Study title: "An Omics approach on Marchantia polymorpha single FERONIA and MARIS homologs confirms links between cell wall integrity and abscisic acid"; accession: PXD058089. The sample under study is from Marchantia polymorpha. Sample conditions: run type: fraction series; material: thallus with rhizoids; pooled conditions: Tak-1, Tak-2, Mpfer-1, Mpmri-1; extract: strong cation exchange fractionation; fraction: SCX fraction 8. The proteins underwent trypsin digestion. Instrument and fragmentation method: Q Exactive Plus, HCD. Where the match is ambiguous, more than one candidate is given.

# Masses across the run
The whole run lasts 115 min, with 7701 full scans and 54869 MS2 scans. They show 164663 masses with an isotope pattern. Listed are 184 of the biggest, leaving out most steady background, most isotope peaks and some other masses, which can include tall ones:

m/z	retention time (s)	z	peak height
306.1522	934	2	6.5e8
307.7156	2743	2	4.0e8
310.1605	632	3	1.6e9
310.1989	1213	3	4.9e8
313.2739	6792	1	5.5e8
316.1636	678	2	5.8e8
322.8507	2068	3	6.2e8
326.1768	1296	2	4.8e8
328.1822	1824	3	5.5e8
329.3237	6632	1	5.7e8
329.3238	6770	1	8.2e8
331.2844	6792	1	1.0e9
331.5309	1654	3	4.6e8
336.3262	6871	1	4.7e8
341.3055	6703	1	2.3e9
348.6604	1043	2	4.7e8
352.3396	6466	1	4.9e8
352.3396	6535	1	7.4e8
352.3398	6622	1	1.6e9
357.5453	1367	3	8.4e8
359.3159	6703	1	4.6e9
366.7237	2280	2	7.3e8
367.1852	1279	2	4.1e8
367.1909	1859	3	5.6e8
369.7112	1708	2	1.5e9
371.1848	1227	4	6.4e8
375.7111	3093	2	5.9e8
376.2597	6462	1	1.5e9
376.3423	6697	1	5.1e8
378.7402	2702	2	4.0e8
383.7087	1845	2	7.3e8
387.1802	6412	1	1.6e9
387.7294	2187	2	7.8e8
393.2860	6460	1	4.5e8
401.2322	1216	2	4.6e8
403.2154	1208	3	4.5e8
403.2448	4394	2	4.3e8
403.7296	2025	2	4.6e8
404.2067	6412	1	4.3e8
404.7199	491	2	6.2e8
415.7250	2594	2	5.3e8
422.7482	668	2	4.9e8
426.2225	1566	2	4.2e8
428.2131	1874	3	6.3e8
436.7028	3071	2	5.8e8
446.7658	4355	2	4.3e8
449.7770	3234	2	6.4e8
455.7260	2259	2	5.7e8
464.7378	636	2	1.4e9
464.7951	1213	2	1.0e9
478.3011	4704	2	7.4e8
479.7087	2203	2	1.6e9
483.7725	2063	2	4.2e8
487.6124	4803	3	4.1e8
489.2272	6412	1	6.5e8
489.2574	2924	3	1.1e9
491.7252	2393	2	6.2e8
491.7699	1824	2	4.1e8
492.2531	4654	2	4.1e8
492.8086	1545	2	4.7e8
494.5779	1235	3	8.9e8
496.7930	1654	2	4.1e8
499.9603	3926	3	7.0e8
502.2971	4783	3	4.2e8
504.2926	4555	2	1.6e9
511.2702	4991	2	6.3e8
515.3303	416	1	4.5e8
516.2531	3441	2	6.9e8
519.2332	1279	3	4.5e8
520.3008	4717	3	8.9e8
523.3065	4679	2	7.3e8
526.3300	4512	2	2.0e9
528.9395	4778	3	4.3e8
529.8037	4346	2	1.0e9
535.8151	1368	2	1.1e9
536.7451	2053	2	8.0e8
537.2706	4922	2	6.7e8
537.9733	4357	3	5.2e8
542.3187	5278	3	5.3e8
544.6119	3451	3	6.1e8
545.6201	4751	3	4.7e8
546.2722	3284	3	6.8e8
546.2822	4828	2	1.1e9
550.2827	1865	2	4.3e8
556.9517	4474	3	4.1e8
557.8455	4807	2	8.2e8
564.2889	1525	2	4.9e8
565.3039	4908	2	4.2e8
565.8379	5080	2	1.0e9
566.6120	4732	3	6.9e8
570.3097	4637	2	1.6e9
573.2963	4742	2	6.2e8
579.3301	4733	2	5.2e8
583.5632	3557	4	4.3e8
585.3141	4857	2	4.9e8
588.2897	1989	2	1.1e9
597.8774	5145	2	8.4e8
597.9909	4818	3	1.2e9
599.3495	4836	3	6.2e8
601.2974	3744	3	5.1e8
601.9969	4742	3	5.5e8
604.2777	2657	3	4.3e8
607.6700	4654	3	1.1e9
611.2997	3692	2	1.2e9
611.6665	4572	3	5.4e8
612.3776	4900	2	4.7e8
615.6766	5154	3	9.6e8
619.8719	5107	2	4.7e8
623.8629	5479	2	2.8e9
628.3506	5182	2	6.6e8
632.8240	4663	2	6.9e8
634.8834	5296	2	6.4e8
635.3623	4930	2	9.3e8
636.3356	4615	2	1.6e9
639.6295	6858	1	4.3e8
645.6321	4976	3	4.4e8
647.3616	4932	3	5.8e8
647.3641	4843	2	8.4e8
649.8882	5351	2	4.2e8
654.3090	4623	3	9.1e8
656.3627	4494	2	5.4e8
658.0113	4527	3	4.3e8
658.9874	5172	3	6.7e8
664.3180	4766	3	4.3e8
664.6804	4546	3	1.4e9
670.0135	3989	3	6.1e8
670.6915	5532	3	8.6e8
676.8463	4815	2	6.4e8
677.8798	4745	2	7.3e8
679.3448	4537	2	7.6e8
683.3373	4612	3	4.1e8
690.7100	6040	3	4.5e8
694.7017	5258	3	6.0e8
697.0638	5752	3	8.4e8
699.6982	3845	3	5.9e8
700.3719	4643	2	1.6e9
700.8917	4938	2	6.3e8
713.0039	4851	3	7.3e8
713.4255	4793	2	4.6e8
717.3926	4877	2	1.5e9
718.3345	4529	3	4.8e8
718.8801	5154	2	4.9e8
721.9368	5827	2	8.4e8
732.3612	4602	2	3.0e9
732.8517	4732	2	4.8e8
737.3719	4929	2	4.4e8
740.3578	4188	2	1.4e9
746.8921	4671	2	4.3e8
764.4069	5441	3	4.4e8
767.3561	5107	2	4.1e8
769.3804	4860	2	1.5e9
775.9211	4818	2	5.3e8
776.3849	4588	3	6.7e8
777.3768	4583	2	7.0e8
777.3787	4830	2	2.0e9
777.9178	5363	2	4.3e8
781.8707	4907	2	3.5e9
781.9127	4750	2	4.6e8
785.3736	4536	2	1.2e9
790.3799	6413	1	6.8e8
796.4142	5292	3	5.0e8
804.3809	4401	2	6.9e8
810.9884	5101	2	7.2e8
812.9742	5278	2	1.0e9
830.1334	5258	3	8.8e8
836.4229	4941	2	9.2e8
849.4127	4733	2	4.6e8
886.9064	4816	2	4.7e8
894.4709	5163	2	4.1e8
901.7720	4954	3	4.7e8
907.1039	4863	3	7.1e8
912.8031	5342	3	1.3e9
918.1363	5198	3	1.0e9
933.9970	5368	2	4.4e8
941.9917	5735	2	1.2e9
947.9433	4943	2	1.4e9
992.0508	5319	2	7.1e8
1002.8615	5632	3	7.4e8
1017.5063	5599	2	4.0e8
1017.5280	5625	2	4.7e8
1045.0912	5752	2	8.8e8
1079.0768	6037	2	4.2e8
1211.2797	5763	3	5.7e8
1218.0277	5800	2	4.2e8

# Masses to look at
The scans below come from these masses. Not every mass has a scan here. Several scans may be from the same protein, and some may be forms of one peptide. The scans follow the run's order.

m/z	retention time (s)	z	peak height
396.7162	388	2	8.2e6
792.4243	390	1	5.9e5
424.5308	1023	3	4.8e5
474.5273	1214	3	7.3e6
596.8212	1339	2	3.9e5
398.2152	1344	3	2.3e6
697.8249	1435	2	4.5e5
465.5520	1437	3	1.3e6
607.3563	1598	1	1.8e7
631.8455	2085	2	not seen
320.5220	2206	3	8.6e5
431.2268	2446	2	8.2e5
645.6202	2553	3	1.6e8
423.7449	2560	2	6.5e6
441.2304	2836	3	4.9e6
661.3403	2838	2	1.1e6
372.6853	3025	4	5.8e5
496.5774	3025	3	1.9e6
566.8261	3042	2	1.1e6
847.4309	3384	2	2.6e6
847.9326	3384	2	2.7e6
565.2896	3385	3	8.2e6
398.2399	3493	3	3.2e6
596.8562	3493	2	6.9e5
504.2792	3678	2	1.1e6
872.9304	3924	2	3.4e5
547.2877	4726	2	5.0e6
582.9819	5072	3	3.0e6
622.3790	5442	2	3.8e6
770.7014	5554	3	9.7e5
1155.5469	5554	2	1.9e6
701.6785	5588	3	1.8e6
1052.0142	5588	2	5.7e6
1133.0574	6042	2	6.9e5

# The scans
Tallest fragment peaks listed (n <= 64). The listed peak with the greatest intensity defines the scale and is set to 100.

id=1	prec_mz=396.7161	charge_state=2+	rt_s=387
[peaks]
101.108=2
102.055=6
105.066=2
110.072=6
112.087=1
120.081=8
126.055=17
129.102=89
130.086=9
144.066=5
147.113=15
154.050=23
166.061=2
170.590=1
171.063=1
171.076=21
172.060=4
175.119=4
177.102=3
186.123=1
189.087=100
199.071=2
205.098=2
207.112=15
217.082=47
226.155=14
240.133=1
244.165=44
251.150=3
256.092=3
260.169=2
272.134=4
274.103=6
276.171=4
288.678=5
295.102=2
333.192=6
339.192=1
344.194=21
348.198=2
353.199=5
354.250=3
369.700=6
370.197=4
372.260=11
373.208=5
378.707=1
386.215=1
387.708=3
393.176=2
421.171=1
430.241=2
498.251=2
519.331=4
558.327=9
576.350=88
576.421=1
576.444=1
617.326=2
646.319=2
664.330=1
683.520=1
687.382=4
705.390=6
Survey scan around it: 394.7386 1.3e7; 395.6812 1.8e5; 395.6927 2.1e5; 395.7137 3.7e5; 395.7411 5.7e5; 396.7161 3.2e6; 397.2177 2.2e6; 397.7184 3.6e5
Suggested sequence: SEGFKPK
Chance of being right: 99%
Runners-up: n/a
Source protein: PUM-HD domain-containing protein (Mp_7g01710, A0AAF6BV46)
Fragment ions:
101.108	K immonium
102.055	E immonium
120.081	F immonium
129.102	y(1)-H2O
130.086	y(1)-NH3
147.113	y(1)
177.102	GF-CO internal
189.087	a(2)
199.071	b(2)-H2O
205.098	GF internal
217.082	b(2)
226.155	y(2)-H2O
244.165	y(2)
256.092	b(3)-H2O
260.169	y(4)²⁺
274.103	b(3)
276.171	FK internal
288.678	y(5)²⁺
333.192	GFK internal
344.194	y(6)-H2O²⁺
353.199	y(6)²⁺
354.250	y(3)-H2O
372.260	y(3)
387.708	parent-H2O²⁺
393.176	a(4)
421.171	b(4)
430.241	GFKP internal
519.331	y(4)
576.350	y(5)
646.319	b(6)
687.382	y(6)-H2O
705.390	y(6)

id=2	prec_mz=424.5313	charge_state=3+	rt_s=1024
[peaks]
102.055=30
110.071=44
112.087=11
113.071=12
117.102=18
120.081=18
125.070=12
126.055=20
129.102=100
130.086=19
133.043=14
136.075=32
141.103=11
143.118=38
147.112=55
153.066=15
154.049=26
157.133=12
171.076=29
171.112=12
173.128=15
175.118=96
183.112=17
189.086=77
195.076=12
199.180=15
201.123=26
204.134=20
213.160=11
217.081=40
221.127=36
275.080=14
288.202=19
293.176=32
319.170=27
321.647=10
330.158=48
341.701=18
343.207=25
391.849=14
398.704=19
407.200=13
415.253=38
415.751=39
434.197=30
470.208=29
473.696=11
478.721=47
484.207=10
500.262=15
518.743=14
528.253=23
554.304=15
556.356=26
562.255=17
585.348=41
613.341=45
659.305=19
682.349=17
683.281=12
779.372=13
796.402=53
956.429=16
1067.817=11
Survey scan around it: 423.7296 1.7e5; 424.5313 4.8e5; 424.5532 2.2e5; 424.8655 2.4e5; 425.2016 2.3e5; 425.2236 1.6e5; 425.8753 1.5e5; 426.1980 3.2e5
Suggested sequence: SEVC(cam)NQEHIR
Chance of being right: 99%
Runners-up: n/a
Source protein: Uncharacterized protein (AXG93_3818s1290, A0A176VII8)
Fragment ions:
102.055	E immonium
110.071	H immonium
112.087	R-NH3 immonium
133.043	C(cam) immonium
175.118	y(1)
189.086	a(2)
217.081	b(2)
288.202	y(2)
398.704	y(6)²⁺
470.208	y(7)-NH3²⁺
478.721	y(7)²⁺
528.253	y(8)²⁺
554.304	y(4)
779.372	y(6)-NH3
796.402	y(6)
956.429	y(7)

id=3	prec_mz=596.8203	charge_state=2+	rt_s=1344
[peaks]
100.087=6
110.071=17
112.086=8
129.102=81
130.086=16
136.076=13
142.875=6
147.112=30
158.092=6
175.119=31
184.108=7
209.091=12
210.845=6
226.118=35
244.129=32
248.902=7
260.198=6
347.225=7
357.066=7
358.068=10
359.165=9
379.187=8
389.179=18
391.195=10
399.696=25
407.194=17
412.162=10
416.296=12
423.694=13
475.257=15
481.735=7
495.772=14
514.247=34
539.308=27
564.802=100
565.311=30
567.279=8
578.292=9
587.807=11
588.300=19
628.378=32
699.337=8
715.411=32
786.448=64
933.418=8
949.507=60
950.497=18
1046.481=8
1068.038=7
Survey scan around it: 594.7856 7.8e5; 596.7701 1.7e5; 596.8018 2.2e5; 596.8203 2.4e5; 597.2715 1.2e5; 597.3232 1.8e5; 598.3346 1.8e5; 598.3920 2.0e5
Suggested sequence: DKYASPDKLR
Chance of being right: 99%
Runners-up: n/a
Source protein: rhamnogalacturonan endolyase (AXG93_731s1150, A0A176VQJ8)
Fragment ions:
112.086	R-NH3 immonium
136.076	Y immonium
158.092	y(1)-NH3
175.119	y(1)
226.118	b(2)-H2O
244.129	b(2)
389.179	b(7)²⁺
407.194	b(3)
416.296	y(3)
475.257	y(8)²⁺
539.308	y(9)²⁺
587.807	parent-H2O²⁺
588.300	parent-NH3²⁺
628.378	y(5)
715.411	y(6)
786.448	y(7)
949.507	y(8)

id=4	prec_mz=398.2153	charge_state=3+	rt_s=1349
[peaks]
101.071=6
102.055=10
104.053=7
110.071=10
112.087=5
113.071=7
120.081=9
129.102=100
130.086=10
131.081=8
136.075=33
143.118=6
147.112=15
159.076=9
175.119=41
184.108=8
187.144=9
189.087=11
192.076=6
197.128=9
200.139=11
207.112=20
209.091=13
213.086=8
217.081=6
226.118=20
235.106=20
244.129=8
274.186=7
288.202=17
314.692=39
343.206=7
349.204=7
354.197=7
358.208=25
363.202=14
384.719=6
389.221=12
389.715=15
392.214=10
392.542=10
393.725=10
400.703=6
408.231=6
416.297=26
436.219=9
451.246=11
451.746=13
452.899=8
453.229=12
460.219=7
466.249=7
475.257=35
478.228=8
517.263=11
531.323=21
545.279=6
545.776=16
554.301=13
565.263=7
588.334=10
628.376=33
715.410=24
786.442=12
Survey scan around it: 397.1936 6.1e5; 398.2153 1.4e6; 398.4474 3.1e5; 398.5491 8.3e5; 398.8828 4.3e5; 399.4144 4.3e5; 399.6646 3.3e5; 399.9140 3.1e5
The same neutral mass as scan 3, at another charge and at about the same time. Shared peaks include that scan's b(2), y(1), y(3), y(5), y(6), y(7) and y(8)²⁺.
Suggested sequence: DKYASPDKLR
Chance of being right: 99%
Runners-up: n/a
Source protein: rhamnogalacturonan endolyase (AXG93_731s1150, A0A176VQJ8)
Fragment ions:
112.087	R-NH3 immonium
131.081	AS-CO internal
136.075	Y immonium
159.076	AS internal
175.119	y(1)
200.139	y(3)-NH3²⁺
207.112	YA-CO internal
213.086	PD internal
226.118	b(2)-H2O
235.106	YA internal
244.129	b(2)
288.202	y(2)
314.692	y(5)²⁺
349.204	y(6)-H2O²⁺
358.208	y(6)²⁺
363.202	KYA internal
384.719	y(7)-H2O²⁺
392.214	parent-H2O³⁺
392.542	parent-NH3³⁺
393.725	y(7)²⁺
416.297	y(3)
460.219	b(4)-H2O
466.249	y(8)-H2O²⁺
475.257	y(8)²⁺
478.228	b(4)
531.323	y(4)
565.263	b(5)
628.376	y(5)
715.410	y(6)
786.442	y(7)

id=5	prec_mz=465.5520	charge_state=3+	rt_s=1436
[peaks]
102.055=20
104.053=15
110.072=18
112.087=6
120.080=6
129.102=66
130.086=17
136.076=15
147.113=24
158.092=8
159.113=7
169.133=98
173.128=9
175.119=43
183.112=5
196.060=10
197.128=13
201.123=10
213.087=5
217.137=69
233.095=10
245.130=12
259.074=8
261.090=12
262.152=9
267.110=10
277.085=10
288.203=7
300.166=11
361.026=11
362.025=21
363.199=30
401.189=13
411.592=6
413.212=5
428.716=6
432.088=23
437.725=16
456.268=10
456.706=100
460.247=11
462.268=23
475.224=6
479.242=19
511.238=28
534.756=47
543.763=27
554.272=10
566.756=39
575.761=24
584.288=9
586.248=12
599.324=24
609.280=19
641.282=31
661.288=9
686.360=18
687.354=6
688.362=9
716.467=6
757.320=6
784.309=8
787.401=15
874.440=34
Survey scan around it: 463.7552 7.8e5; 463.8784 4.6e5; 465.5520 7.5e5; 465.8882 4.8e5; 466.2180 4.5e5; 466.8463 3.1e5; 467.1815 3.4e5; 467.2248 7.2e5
Suggested sequence: LMEM(ox)STSHVTSR
Chance of being right: 99%
Runners-up: n/a
Source protein: PUM-HD domain-containing protein (Mp_7g01710, A0AAF6BV46)
Fragment ions:
102.055	E immonium
104.053	M immonium
110.072	H immonium
112.087	R-NH3 immonium
158.092	y(1)-NH3
175.119	y(1)
217.137	a(2)
245.130	b(2)
262.152	y(2)
300.166	y(5)²⁺
363.199	y(3)
428.716	y(8)-H2O²⁺
437.725	y(8)²⁺
462.268	y(4)
479.242	y(9)-CH4SO²⁺
511.238	y(9)²⁺
543.763	y(10)-CH4SO²⁺
566.756	y(10)-H2O²⁺
575.761	y(10)²⁺
599.324	y(5)
609.280	y(11)-CH4SO²⁺
641.282	y(11)²⁺
686.360	y(6)
787.401	y(7)
874.440	y(8)

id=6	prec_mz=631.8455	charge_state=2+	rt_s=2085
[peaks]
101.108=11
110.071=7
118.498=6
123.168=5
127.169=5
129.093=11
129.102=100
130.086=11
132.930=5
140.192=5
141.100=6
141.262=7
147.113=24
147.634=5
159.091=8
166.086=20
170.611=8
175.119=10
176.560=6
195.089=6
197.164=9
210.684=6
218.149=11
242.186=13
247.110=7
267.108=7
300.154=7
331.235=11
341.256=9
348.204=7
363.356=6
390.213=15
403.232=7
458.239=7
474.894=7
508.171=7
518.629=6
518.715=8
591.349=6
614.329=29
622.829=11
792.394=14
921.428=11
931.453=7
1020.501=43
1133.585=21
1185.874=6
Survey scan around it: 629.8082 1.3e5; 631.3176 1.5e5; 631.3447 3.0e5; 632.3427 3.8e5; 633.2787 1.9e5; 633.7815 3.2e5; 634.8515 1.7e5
Suggested sequence: KLVETC(cam)AEIAK isolated at M+1
Chance of being right: 99%
Runners-up: n/a
Source protein: PUM-HD domain-containing protein (Mp_7g01710, A0AAF6BV46)
Fragment ions:
101.108	a(1)
129.102	y(1)-H2O
130.086	y(1)-NH3
147.113	y(1)
218.149	y(2)
242.186	b(2)
331.235	y(3)
341.256	b(3)
622.829	parent-NH3²⁺
792.394	y(7)
921.428	y(8)
931.453	b(8)
1020.501	y(9)
1133.585	y(10)

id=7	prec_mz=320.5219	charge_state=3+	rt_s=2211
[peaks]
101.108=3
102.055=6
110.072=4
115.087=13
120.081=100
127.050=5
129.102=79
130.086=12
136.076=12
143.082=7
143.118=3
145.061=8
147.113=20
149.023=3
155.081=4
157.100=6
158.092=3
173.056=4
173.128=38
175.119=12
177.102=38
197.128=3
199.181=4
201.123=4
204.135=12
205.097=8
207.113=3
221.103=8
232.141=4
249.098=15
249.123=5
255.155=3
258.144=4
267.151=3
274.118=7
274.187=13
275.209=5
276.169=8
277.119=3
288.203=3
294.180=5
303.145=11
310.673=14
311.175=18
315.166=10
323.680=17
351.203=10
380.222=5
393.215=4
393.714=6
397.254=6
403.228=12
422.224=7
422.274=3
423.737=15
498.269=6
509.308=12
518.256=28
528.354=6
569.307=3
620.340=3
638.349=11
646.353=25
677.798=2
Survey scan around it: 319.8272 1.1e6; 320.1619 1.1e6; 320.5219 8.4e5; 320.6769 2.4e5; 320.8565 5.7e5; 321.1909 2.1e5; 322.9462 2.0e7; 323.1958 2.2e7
Suggested sequence: LSLKDEVR
Chance of being right: 99%
Runners-up: n/a
Source protein: Uncharacterized protein (AXG93_4170s1040, A0A176VML5)
Fragment ions:
101.108	K immonium
102.055	E immonium
158.092	y(1)-NH3
173.128	a(2)
175.119	y(1)
201.123	b(2)
274.187	y(2)
315.166	y(5)-NH3²⁺
323.680	y(5)²⁺
380.222	y(6)²⁺
403.228	y(3)
423.737	y(7)²⁺
518.256	y(4)
646.353	y(5)

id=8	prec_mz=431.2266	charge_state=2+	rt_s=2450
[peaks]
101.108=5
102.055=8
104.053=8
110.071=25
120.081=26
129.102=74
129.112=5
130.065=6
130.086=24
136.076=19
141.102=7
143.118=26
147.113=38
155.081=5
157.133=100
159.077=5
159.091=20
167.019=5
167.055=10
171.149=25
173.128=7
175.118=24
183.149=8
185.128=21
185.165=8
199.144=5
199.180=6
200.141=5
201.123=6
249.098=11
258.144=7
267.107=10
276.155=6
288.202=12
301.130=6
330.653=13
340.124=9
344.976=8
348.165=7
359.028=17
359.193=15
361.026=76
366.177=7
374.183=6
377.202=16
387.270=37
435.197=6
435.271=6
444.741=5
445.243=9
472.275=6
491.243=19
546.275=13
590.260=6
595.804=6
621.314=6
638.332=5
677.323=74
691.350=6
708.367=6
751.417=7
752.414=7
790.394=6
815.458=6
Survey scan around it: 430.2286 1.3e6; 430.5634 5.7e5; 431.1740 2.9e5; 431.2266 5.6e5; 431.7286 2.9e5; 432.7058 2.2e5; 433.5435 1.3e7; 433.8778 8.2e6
Suggested sequence: ALWNTEK
Chance of being right: 99%
Runners-up: n/a
Source protein: Uncharacterized protein (AXG93_4170s1040, A0A176VML5)
Fragment ions:
101.108	K immonium
102.055	E immonium
129.102	y(1)-H2O
130.086	y(1)-NH3
147.113	y(1)
157.133	a(2)
159.091	W immonium
185.128	b(2)
258.144	y(2)-H2O
276.155	y(2)
330.653	y(5)-NH3²⁺
359.193	y(3)-H2O
377.202	y(3)
491.243	y(4)
677.323	y(5)

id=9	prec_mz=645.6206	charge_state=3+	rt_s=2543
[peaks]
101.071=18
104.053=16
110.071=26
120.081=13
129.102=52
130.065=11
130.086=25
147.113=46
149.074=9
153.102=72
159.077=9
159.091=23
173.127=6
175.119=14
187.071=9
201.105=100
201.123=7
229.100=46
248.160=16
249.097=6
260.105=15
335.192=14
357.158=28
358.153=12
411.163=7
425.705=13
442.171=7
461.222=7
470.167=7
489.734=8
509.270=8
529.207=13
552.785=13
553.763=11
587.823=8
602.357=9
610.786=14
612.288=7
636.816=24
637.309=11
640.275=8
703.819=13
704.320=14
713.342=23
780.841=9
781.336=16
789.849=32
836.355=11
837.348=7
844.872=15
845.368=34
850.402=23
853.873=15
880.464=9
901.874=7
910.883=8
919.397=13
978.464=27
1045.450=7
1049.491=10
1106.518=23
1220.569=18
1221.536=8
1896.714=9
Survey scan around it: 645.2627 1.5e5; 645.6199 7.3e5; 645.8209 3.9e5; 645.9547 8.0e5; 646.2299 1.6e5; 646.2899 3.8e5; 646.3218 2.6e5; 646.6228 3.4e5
Suggested sequence: no reliable match

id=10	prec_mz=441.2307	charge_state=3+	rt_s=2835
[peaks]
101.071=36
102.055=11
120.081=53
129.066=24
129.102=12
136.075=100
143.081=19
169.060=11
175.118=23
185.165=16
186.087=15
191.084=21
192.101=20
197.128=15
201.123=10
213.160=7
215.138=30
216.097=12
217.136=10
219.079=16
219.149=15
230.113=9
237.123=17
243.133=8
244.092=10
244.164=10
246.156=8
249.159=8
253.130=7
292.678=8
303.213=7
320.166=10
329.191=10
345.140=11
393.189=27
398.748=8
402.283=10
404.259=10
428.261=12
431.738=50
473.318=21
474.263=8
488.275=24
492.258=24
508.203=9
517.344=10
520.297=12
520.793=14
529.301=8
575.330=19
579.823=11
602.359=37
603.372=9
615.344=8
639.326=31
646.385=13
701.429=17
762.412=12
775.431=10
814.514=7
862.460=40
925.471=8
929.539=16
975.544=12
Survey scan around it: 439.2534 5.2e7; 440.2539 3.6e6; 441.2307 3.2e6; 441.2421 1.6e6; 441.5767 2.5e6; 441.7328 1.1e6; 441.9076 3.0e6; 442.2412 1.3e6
Suggested sequence: GASMISEEITKR
Chance of being right: 99%
Runners-up: n/a
Source protein: Phosphofructokinase domain-containing protein (AXG93_3490s1000, A0A176W396)
Fragment ions:
101.071	a(2)
102.055	E immonium
129.066	b(2)
175.118	y(1)
216.097	b(3)
303.213	y(2)
404.259	y(3)
431.738	y(7)²⁺
488.275	y(8)²⁺
517.344	y(4)
646.385	y(5)
775.431	y(6)
862.460	y(7)
975.544	y(8)

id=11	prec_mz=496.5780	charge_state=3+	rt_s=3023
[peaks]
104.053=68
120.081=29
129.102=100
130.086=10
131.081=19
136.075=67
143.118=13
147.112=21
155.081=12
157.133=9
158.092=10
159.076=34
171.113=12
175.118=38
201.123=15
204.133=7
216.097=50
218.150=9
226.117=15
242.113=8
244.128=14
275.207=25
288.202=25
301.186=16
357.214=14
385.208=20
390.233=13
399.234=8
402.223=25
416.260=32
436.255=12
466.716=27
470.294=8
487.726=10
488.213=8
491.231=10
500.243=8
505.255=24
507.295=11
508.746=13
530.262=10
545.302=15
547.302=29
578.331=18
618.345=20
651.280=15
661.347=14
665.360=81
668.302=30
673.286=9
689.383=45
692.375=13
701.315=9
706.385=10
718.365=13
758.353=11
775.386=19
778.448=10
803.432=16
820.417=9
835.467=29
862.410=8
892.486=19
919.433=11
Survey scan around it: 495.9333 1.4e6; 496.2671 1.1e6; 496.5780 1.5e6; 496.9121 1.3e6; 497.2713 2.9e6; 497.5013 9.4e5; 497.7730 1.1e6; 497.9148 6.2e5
Suggested sequence: DKFNYMALDDKK
Chance of being right: 99%
Runners-up: n/a
Source protein: rhamnogalacturonan endolyase (AXG93_731s1150, A0A176VQJ8)
Fragment ions:
104.053	M immonium
120.081	F immonium
129.102	y(1)-H2O
130.086	y(1)-NH3
136.075	Y immonium
147.112	y(1)
226.117	b(2)-H2O
244.128	b(2)
275.207	y(2)
390.233	y(3)
488.213	b(4)-NH3
505.255	y(4)
618.345	y(5)
651.280	b(5)-NH3
668.302	b(5)
689.383	y(6)
820.417	y(7)

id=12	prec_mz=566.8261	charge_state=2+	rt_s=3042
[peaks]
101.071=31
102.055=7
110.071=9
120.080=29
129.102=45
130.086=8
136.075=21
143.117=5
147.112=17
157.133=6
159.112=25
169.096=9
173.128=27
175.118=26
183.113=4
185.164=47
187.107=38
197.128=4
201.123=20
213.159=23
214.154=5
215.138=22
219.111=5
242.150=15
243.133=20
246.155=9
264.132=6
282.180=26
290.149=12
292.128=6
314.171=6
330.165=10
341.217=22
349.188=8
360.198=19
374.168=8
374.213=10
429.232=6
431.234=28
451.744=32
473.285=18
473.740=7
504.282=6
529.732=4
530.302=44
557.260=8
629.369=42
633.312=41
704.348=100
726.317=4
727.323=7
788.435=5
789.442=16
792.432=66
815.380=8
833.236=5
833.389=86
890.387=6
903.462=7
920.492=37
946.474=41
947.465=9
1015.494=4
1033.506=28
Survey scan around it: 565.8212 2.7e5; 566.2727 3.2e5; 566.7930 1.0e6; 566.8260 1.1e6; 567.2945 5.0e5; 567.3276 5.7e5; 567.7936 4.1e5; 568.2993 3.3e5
Suggested sequence: VLQYVVAGQR
Chance of being right: 99%
Runners-up: n/a
Source protein: Uncharacterized protein (AXG93_4170s1040, A0A176VML5)
Fragment ions:
101.071	Q immonium
136.075	Y immonium
175.118	y(1)
185.164	a(2)
213.159	b(2)
341.217	b(3)
360.198	y(3)
431.234	y(4)
504.282	b(4)
530.302	y(5)
629.369	y(6)
792.432	y(7)
903.462	y(8)-NH3
920.492	y(8)
Probable second peptide in the scan: VSLEAC(cam)VQAR, charge 2, m/z 566.79; its peaks: b(2) 187.107, y(2) 246.155, y(3) 374.213, b(4) 429.232, y(4) 473.285, y(5) 633.312, y(6) 704.348, y(7) 833.389, y(8) 946.474, y(9) 1033.506

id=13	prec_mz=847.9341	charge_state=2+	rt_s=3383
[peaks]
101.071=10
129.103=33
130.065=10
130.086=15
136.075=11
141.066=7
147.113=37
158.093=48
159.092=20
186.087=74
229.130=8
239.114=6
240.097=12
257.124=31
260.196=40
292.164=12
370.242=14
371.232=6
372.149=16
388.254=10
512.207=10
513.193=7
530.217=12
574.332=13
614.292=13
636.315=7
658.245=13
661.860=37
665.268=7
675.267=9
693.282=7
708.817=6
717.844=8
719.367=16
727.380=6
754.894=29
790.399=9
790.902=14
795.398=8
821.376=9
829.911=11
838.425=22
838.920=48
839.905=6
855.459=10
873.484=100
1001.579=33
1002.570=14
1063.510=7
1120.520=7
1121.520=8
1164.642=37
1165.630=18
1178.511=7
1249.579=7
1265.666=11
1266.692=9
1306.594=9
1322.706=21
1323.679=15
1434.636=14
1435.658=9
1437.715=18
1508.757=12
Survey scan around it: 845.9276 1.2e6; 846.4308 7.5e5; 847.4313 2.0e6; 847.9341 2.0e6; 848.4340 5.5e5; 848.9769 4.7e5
Suggested sequence: NAADGTYKPTTWQIK isolated at M+1
Chance of being right: 99%
Runners-up: n/a
Source protein: rhamnogalacturonan endolyase (AXG93_731s1150, A0A176VQJ8)
Fragment ions:
101.071	Q immonium
129.103	y(1)-H2O
130.086	y(1)-NH3
136.075	Y immonium
147.113	y(1)
158.093	a(2)
159.092	W immonium
186.087	b(2)
229.130	a(3)
239.114	b(3)-H2O
240.097	b(3)-NH3
257.124	b(3)
260.196	y(2)
292.164	YK internal
370.242	y(3)-H2O
371.232	y(3)-NH3
372.149	b(4)
388.254	y(3)
512.207	b(6)-H2O
513.193	b(6)-NH3
530.217	b(6)
574.332	y(4)
614.292	PTTWQ internal
661.860	y(11)²⁺
675.267	b(7)-H2O
693.282	b(7)
708.817	b(13)-H2O²⁺
717.844	b(13)²⁺
719.367	y(12)²⁺
727.380	PTTWQI internal
754.894	y(13)²⁺
790.399	y(14)²⁺
790.902	y(14)²⁺ M+1
821.376	b(8)
838.425	parent-H2O²⁺
838.920	parent-NH3²⁺
855.459	y(7)-H2O
873.484	y(7)
1001.579	y(8)
1120.520	b(11)
1121.520	b(11) M+1
1164.642	y(9)
1265.666	y(10)
1306.594	b(12)
1322.706	y(11)
1437.715	y(12)
1508.757	y(13)

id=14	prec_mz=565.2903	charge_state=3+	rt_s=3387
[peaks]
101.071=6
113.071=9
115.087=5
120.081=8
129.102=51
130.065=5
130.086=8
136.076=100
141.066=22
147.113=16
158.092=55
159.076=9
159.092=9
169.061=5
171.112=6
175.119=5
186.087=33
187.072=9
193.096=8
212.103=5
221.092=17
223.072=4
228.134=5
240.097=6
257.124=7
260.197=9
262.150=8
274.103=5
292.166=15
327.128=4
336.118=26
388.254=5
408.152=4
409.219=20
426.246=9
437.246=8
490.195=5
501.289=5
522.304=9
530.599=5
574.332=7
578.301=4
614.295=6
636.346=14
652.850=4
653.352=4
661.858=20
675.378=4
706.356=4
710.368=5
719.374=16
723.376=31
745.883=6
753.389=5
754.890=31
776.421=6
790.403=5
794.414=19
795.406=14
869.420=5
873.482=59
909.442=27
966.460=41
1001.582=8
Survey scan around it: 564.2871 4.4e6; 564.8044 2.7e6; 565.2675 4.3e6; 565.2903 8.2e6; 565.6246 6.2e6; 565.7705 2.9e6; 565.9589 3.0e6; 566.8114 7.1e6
Suggested sequence: NAADGTYKPTTWQIK
Chance of being right: 99%
Runners-up: n/a
Source protein: rhamnogalacturonan endolyase (AXG93_731s1150, A0A176VQJ8)
Fragment ions:
101.071	Q immonium
129.102	y(1)-H2O
130.086	y(1)-NH3
136.076	Y immonium
141.066	GT-H2O internal
147.113	y(1)
158.092	a(2)
159.076	GT internal
159.092	W immonium
169.061	b(2)-NH3
186.087	b(2)
187.072	AD internal
240.097	b(3)-NH3
257.124	b(3)
260.197	y(2)
274.103	DGT internal
292.166	YK internal
388.254	y(3)
437.246	y(7)²⁺
501.289	y(8)²⁺
574.332	y(4)
614.295	PTTWQ internal
652.850	y(11)-H2O²⁺
653.352	y(11)-NH3²⁺
661.858	y(11)²⁺
675.378	y(5)
710.368	y(12)-H2O²⁺
719.374	y(12)²⁺
745.883	y(13)-H2O²⁺
754.890	y(13)²⁺
776.421	y(6)
790.403	y(14)²⁺
873.482	y(7)
1001.582	y(8)
Probable second peptide in the scan: YGDASNIFSR, charge 2, m/z 565.27; its peaks: y(1) 175.119, b(2) 221.092, y(2) 262.150, b(3) 336.118, y(3) 409.219, y(4) 522.304, y(5) 636.346, y(6) 723.376, y(7) 794.414, y(8) 909.442, y(9) 966.460

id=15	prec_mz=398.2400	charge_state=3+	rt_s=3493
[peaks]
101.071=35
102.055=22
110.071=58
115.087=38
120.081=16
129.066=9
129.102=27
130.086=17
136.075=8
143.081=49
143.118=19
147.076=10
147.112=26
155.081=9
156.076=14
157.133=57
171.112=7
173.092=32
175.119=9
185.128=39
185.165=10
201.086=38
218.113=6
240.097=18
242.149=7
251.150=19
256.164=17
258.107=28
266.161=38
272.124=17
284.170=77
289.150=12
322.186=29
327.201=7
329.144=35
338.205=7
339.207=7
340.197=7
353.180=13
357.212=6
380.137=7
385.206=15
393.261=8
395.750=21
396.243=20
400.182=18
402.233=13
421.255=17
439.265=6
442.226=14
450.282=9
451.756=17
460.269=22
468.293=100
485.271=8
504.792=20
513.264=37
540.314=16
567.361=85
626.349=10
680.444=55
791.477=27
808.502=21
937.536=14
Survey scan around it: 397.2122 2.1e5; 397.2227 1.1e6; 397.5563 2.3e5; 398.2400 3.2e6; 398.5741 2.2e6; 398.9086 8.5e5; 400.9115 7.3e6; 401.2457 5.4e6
Suggested sequence: IAAEQLVALHK
Chance of being right: 99%
Runners-up: n/a
Source protein: PUM-HD domain-containing protein (Mp_7g01710, A0AAF6BV46)
Fragment ions:
101.071	Q immonium
102.055	E immonium
110.071	H immonium
115.087	AA-CO internal
129.102	y(1)-H2O
130.086	y(1)-NH3
143.081	AA internal
143.118	VA-CO internal
147.112	y(1)
157.133	a(2)
171.112	VA internal
173.092	AE-CO internal
185.128	b(2)
201.086	AE internal
240.097	EQ-H2O internal
242.149	QL internal
251.150	LH internal
256.164	b(3)
258.107	EQ internal
266.161	y(2)-H2O
272.124	AAE internal
284.170	y(2)
322.186	ALH internal
329.144	AEQ internal
357.212	a(4)
385.206	b(4)
396.243	y(7)-NH3²⁺
400.182	AAEQ internal
421.255	VALH internal
442.226	AEQL internal
450.282	y(4)-H2O
460.269	y(8)-H2O²⁺
468.293	y(4)
485.271	a(5)
504.792	y(9)²⁺
513.264	b(5)
540.314	y(10)²⁺
567.361	y(5)
626.349	b(6)
680.444	y(6)
791.477	y(7)-NH3
808.502	y(7)
937.536	y(8)

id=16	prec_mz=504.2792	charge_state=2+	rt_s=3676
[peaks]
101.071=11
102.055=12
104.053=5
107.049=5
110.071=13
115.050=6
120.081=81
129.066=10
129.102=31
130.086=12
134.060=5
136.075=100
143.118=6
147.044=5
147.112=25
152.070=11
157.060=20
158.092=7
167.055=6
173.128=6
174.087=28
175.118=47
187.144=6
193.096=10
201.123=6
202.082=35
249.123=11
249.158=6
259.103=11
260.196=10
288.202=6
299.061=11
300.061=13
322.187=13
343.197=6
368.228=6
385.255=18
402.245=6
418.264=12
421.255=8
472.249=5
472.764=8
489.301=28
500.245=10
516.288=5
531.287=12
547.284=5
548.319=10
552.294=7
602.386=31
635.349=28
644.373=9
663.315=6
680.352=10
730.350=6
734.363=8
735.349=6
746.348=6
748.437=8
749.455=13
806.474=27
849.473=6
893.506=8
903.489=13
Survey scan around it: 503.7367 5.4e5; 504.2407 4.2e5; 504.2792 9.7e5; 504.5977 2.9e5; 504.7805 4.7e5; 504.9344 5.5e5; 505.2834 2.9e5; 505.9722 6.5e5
Suggested sequence: NSGFLASAIK
Chance of being right: 99%
Runners-up: n/a
Source protein: Lipoxygenase (AXG93_1847s1470, A0A176VGX1)
Fragment ions:
120.081	F immonium
129.102	y(1)-H2O
130.086	y(1)-NH3
147.112	y(1)
174.087	a(2)
202.082	b(2)
259.103	b(3)
260.196	y(2)
343.197	LASA internal
418.264	y(4)
489.301	y(5)
602.386	y(6)
730.350	b(8)-H2O
749.455	y(7)
806.474	y(8)
893.506	y(9)
Probable second peptide in the scan: KDANAYTLSYPIR, charge 3, m/z 504.60; its peaks: y(1) 175.118, y(2) 288.202, y(3) 385.255, b(5) 500.245, y(4) 548.319, y(5) 635.349, y(6) 748.437

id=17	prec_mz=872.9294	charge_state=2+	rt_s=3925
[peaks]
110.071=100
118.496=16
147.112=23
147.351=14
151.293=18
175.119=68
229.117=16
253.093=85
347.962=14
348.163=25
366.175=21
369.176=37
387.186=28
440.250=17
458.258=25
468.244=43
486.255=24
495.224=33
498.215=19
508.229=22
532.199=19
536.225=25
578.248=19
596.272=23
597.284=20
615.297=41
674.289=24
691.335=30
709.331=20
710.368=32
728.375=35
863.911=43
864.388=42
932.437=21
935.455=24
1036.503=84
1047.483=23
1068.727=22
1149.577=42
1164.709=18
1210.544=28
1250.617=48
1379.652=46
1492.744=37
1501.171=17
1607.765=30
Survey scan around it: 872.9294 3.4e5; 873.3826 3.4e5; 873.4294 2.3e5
Suggested sequence: HDLETITFQEQEVR
Chance of being right: 99%
Runners-up: n/a
Source protein: Uncharacterized protein (AXG93_4170s1040, A0A176VML5)
Fragment ions:
110.071	H immonium
175.119	y(1)
229.117	DL internal
253.093	b(2)
348.163	b(3)-H2O
366.175	b(3)
495.224	b(4)
578.248	b(5)-H2O
596.272	b(5)
691.335	b(6)-H2O
863.911	parent-H2O²⁺
935.455	y(7)
1036.503	y(8)
1149.577	y(9)
1250.617	y(10)
1492.744	y(12)
1607.765	y(13)

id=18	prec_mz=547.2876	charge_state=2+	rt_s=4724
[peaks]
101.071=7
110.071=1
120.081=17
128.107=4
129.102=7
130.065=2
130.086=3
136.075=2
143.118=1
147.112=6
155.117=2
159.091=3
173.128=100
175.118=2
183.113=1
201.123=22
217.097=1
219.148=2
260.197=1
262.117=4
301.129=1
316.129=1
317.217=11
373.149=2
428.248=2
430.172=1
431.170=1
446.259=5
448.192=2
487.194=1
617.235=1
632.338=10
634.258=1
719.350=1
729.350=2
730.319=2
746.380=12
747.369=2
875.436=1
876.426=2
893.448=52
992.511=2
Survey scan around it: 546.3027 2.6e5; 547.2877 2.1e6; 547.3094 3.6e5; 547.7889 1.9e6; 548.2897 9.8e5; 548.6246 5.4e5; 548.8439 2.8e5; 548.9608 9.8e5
Suggested sequence: TVFNWEGLK
Chance of being right: 99%
Runners-up: n/a
Source protein: CYTH domain-containing protein (AXG93_2615s1090, A0A176WD54)
Fragment ions:
120.081	F immonium
129.102	y(1)-H2O
130.086	y(1)-NH3
147.112	y(1)
159.091	W immonium
173.128	a(2)
183.113	b(2)-H2O
201.123	b(2)
260.197	y(2)
262.117	FN internal
301.129	NW internal
316.129	WE internal
317.217	y(3)
373.149	WEG internal
428.248	y(4)-H2O
430.172	NWE internal
446.259	y(4)
487.194	NWEG internal
632.338	y(5)
729.350	y(6)-NH3
746.380	y(6)
875.436	y(7)-H2O
876.426	y(7)-NH3
893.448	y(7)
992.511	y(8)

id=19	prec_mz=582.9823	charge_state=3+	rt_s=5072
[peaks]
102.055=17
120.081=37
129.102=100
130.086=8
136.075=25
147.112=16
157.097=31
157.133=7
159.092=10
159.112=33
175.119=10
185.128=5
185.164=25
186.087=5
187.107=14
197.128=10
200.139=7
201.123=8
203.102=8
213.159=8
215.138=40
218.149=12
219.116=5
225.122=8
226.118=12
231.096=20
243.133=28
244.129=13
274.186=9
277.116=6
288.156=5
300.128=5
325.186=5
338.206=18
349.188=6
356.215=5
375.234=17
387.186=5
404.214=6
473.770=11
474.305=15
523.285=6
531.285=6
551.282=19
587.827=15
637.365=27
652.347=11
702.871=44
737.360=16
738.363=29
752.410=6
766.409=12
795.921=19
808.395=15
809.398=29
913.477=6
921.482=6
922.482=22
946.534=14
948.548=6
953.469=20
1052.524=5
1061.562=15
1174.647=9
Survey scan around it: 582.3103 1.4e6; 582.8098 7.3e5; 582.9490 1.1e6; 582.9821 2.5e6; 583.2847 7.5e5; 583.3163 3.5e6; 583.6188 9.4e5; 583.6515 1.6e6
Suggested sequence: GVSVTELDGGLKELMAK
Chance of being right: 99%
Runners-up: n/a
Source protein: PUM-HD domain-containing protein (Mp_7g01710, A0AAF6BV46)
Fragment ions:
102.055	E immonium
129.102	a(2)
130.086	y(1)-NH3
147.112	y(1)
157.097	b(2)
200.139	y(2)-H2O
201.123	y(2)-NH3
218.149	y(2)
226.118	b(3)-H2O
244.129	b(3)
288.156	SVT internal
325.186	b(4)-H2O
349.188	y(3)
473.770	y(9)²⁺
531.285	y(10)²⁺
587.827	y(11)²⁺
652.347	y(12)²⁺
702.871	y(13)²⁺
752.410	y(14)²⁺
795.921	y(15)²⁺
946.534	y(9)
1061.562	y(10)
1174.647	y(11)
Probable second peptide in the scan: ANNIEYEFEYVSLR, charge 3, m/z 582.95; its peaks: y(1) 175.119, b(2) 186.087, b(3) 300.128, y(3) 375.234, y(4) 474.305, y(5) 637.365, y(6) 766.409, y(7) 913.477

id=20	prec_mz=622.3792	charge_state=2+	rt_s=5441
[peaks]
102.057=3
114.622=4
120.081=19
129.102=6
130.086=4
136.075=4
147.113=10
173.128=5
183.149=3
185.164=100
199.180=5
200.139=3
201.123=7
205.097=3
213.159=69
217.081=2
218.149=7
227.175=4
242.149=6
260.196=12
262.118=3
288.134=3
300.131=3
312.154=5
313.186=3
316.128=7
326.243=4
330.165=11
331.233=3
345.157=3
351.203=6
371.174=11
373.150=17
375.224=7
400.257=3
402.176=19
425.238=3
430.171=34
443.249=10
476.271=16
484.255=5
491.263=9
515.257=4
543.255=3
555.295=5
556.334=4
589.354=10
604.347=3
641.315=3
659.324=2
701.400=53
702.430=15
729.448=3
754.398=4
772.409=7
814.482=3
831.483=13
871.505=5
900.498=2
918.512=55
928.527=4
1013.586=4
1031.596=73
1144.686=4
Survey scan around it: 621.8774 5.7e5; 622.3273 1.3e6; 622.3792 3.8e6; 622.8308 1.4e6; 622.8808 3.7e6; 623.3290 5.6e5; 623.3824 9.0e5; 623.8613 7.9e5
Suggested sequence: VIISELLTDLK
Chance of being right: 99%
Runners-up: n/a
Source protein: PUM-HD domain-containing protein (Mp_7g01710, A0AAF6BV46)
Fragment ions:
129.102	y(1)-H2O
130.086	y(1)-NH3
147.113	y(1)
173.128	IS-CO internal
185.164	a(2)
199.180	II-CO internal
201.123	IS internal
213.159	b(2)
217.081	SE internal
227.175	II internal
260.196	y(2)
312.154	ISE-H2O internal
326.243	b(3)
330.165	ISE internal
375.224	y(3)
443.249	IISE internal
476.271	y(4)
589.354	y(5)
831.483	y(7)
900.498	y(8)-H2O
918.512	y(8)
1013.586	y(9)-H2O
1031.596	y(9)
1144.686	y(10)

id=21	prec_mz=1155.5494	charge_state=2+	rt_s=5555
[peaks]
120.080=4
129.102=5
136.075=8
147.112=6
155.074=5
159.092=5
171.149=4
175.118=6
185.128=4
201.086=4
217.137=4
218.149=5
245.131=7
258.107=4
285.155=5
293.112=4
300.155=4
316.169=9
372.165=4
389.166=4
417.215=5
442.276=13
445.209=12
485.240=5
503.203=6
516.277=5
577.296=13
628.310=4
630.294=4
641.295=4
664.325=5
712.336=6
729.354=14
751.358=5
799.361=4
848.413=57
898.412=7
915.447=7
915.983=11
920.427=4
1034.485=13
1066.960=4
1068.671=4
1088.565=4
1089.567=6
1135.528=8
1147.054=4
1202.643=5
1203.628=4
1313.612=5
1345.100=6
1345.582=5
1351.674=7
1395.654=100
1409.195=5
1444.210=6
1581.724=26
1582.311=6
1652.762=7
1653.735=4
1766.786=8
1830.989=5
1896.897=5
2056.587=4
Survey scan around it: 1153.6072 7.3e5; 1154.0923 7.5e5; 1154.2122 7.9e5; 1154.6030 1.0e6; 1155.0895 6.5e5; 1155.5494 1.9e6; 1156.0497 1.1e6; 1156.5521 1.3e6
Suggested sequence: MLAEVNAWPYTWPSSPDFAK
Chance of being right: 99%
Runners-up: n/a
Source protein: rhamnogalacturonan endolyase (AXG93_731s1150, A0A176VQJ8)
Fragment ions:
120.080	F immonium
129.102	y(1)-H2O
136.075	Y immonium
147.112	y(1)
159.092	W immonium
185.128	LA internal
201.086	AE internal
217.137	a(2)
218.149	y(2)
245.131	b(2)
285.155	VNA internal
300.155	AEV internal
316.169	b(3)
372.165	NAW internal
417.215	a(4)
445.209	b(4)
577.296	y(5)
641.295	b(6)-NH3
664.325	y(6)
712.336	b(7)-NH3
729.354	b(7)
751.358	y(7)
848.413	y(8)
898.412	b(8)-NH3
915.447	b(8)
1034.485	y(9)
1135.528	y(10)
1395.654	y(12)
1581.724	y(13)
1652.762	y(14)
1766.786	y(15)

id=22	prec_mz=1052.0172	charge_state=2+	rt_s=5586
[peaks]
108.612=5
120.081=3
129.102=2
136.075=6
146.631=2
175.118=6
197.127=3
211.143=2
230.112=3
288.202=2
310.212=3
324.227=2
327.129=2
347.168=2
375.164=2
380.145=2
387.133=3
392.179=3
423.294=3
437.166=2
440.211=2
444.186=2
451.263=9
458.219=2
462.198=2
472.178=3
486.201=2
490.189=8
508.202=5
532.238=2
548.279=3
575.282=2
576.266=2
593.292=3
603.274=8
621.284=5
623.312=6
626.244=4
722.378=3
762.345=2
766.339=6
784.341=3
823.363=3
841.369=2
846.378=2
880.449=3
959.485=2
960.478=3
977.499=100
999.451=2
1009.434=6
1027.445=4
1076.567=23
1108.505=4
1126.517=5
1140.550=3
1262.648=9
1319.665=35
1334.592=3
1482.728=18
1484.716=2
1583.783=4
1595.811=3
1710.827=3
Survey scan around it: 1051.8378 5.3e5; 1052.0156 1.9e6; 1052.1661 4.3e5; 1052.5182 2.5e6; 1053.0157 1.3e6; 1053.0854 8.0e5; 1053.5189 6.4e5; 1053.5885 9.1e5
Suggested sequence: AGTYDLYGWVPGTVGDYIR
Chance of being right: 99%
Runners-up: n/a
Source protein: rhamnogalacturonan endolyase (AXG93_731s1150, A0A176VQJ8)
Fragment ions:
136.075	Y immonium
175.118	y(1)
197.127	VP internal
230.112	b(3)
288.202	y(2)
375.164	b(4)-H2O
380.145	TYD internal
392.179	YDL internal
437.166	GTYD internal
451.263	y(3)
490.189	b(5)-H2O
508.202	b(5)
548.279	y(4)-H2O
593.292	a(6)
603.274	b(6)-H2O
621.284	b(6)
623.312	y(5)
722.378	y(6)
766.339	b(7)-H2O
784.341	b(7)
823.363	b(8)-H2O
841.369	b(8)
880.449	y(8)
959.485	y(9)-H2O
960.478	y(9)-NH3
977.499	y(9)
999.451	a(9)
1009.434	b(9)-H2O
1027.445	b(9)
1076.567	y(10)
1108.505	b(10)-H2O
1126.517	b(10)
1262.648	y(11)
1319.665	y(12)
1482.728	y(13)
1595.811	y(14)
1710.827	y(15)

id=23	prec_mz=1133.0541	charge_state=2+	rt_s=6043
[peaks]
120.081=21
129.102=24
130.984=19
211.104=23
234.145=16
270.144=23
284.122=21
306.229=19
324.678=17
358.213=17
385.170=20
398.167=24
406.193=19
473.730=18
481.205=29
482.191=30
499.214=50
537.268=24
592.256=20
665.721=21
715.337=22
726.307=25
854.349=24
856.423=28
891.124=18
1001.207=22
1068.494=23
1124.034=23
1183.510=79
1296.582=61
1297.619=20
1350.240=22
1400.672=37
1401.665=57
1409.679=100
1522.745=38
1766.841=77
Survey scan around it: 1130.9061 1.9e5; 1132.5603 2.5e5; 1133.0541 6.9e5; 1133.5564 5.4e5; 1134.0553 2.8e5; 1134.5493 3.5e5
Suggested sequence: TPADNPFILLDTIFDADGSDK
Chance of being right: 99%
Runners-up: n/a
Source protein: Lipoxygenase (AXG93_1847s1470, A0A176VGX1)
Fragment ions:
120.081	F immonium
129.102	y(1)-H2O
270.144	b(3)
284.122	PAD internal
358.213	PFI internal
385.170	b(4)
398.167	PADN internal
406.193	y(4)
481.205	b(5)-H2O
482.191	b(5)-NH3
499.214	b(5)
592.256	y(6)
726.307	b(7)-NH3
854.349	y(8)
856.423	b(8)
1068.494	y(10)
1124.034	parent-H2O²⁺
1183.510	y(11)
1296.582	y(12)
1409.679	y(13)
1522.745	y(14)

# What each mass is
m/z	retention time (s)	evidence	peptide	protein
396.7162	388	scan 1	SEGFKPK	PUM-HD domain-containing protein (A0AAF6BV46)
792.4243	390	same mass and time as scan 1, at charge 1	SEGFKPK	PUM-HD domain-containing protein (A0AAF6BV46)
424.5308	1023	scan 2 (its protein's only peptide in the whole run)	SEVC(cam)NQEHIR	Uncharacterized protein (A0A176VII8) (rests on one peptide)
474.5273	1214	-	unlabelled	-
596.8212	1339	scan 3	DKYASPDKLR	rhamnogalacturonan endolyase (A0A176VQJ8)
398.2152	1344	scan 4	DKYASPDKLR	rhamnogalacturonan endolyase (A0A176VQJ8)
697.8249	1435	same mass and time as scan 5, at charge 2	LMEM(ox)STSHVTSR	PUM-HD domain-containing protein (A0AAF6BV46)
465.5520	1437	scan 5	LMEM(ox)STSHVTSR	PUM-HD domain-containing protein (A0AAF6BV46)
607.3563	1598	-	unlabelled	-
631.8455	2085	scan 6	KLVETC(cam)AEIAK isolated at M+1	PUM-HD domain-containing protein (A0AAF6BV46)
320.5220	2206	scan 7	LSLKDEVR	Uncharacterized protein (A0A176VML5)
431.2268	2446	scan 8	ALWNTEK	Uncharacterized protein (A0A176VML5)
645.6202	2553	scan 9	unlabelled	-
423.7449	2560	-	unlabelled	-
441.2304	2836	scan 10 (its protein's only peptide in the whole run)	GASMISEEITKR	Phosphofructokinase domain-containing protein (A0A176W396) (rests on one peptide)
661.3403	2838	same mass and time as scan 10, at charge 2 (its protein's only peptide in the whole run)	GASMISEEITKR	Phosphofructokinase domain-containing protein (A0A176W396) (rests on one peptide)
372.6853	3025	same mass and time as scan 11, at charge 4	DKFNYMALDDKK	rhamnogalacturonan endolyase (A0A176VQJ8)
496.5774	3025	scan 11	DKFNYMALDDKK	rhamnogalacturonan endolyase (A0A176VQJ8)
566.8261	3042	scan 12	VLQYVVAGQR	Uncharacterized protein (A0A176VML5)
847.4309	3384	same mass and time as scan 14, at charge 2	NAADGTYKPTTWQIK	rhamnogalacturonan endolyase (A0A176VQJ8)
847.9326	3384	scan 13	NAADGTYKPTTWQIK isolated at M+1	rhamnogalacturonan endolyase (A0A176VQJ8)
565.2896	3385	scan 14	NAADGTYKPTTWQIK	rhamnogalacturonan endolyase (A0A176VQJ8)
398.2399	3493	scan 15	IAAEQLVALHK	PUM-HD domain-containing protein (A0AAF6BV46)
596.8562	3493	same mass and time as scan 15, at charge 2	IAAEQLVALHK	PUM-HD domain-containing protein (A0AAF6BV46)
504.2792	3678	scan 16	NSGFLASAIK	Lipoxygenase (A0A176VGX1)
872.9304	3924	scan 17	HDLETITFQEQEVR	Uncharacterized protein (A0A176VML5)
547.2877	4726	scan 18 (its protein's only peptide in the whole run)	TVFNWEGLK	CYTH domain-containing protein (A0A176WD54) (rests on one peptide)
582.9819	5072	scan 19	GVSVTELDGGLKELMAK	PUM-HD domain-containing protein (A0AAF6BV46)
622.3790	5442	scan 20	VIISELLTDLK	PUM-HD domain-containing protein (A0AAF6BV46)
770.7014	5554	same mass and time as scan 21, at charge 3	MLAEVNAWPYTWPSSPDFAK	rhamnogalacturonan endolyase (A0A176VQJ8)
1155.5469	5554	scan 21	MLAEVNAWPYTWPSSPDFAK	rhamnogalacturonan endolyase (A0A176VQJ8)
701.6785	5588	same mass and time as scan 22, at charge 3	AGTYDLYGWVPGTVGDYIR	rhamnogalacturonan endolyase (A0A176VQJ8)
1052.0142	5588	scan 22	AGTYDLYGWVPGTVGDYIR	rhamnogalacturonan endolyase (A0A176VQJ8)
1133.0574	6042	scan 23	TPADNPFILLDTIFDADGSDK	Lipoxygenase (A0A176VGX1)

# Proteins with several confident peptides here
- Scans 1, 5, 6, 15, 19 and 20: 6 peptides of PUM-HD domain-containing protein (Mp_7g01710, A0AAF6BV46). These scans cover residues 49-55, 188-199, 302-318, 442-452, 573-583 and 610-620 of its 729 residues.
- Scans 3, 4, 11, 13, 14, 21 and 22: 5 peptides of rhamnogalacturonan endolyase (AXG93_731s1150, A0A176VQJ8). These scans cover residues 153-164, 311-330, 345-354, 398-416 and 517-531 of its 636 residues.
- Scans 7, 8, 12 and 17: 4 peptides of Uncharacterized protein (AXG93_4170s1040, A0A176VML5). These scans cover residues 1102-1111, 1270-1283, 1911-1918 and 2000-2006 of its 2247 residues.
- Scans 16 and 23: 2 peptides of Lipoxygenase (AXG93_1847s1470, A0A176VGX1). These scans cover residues 289-298 and 350-370 of its 892 residues.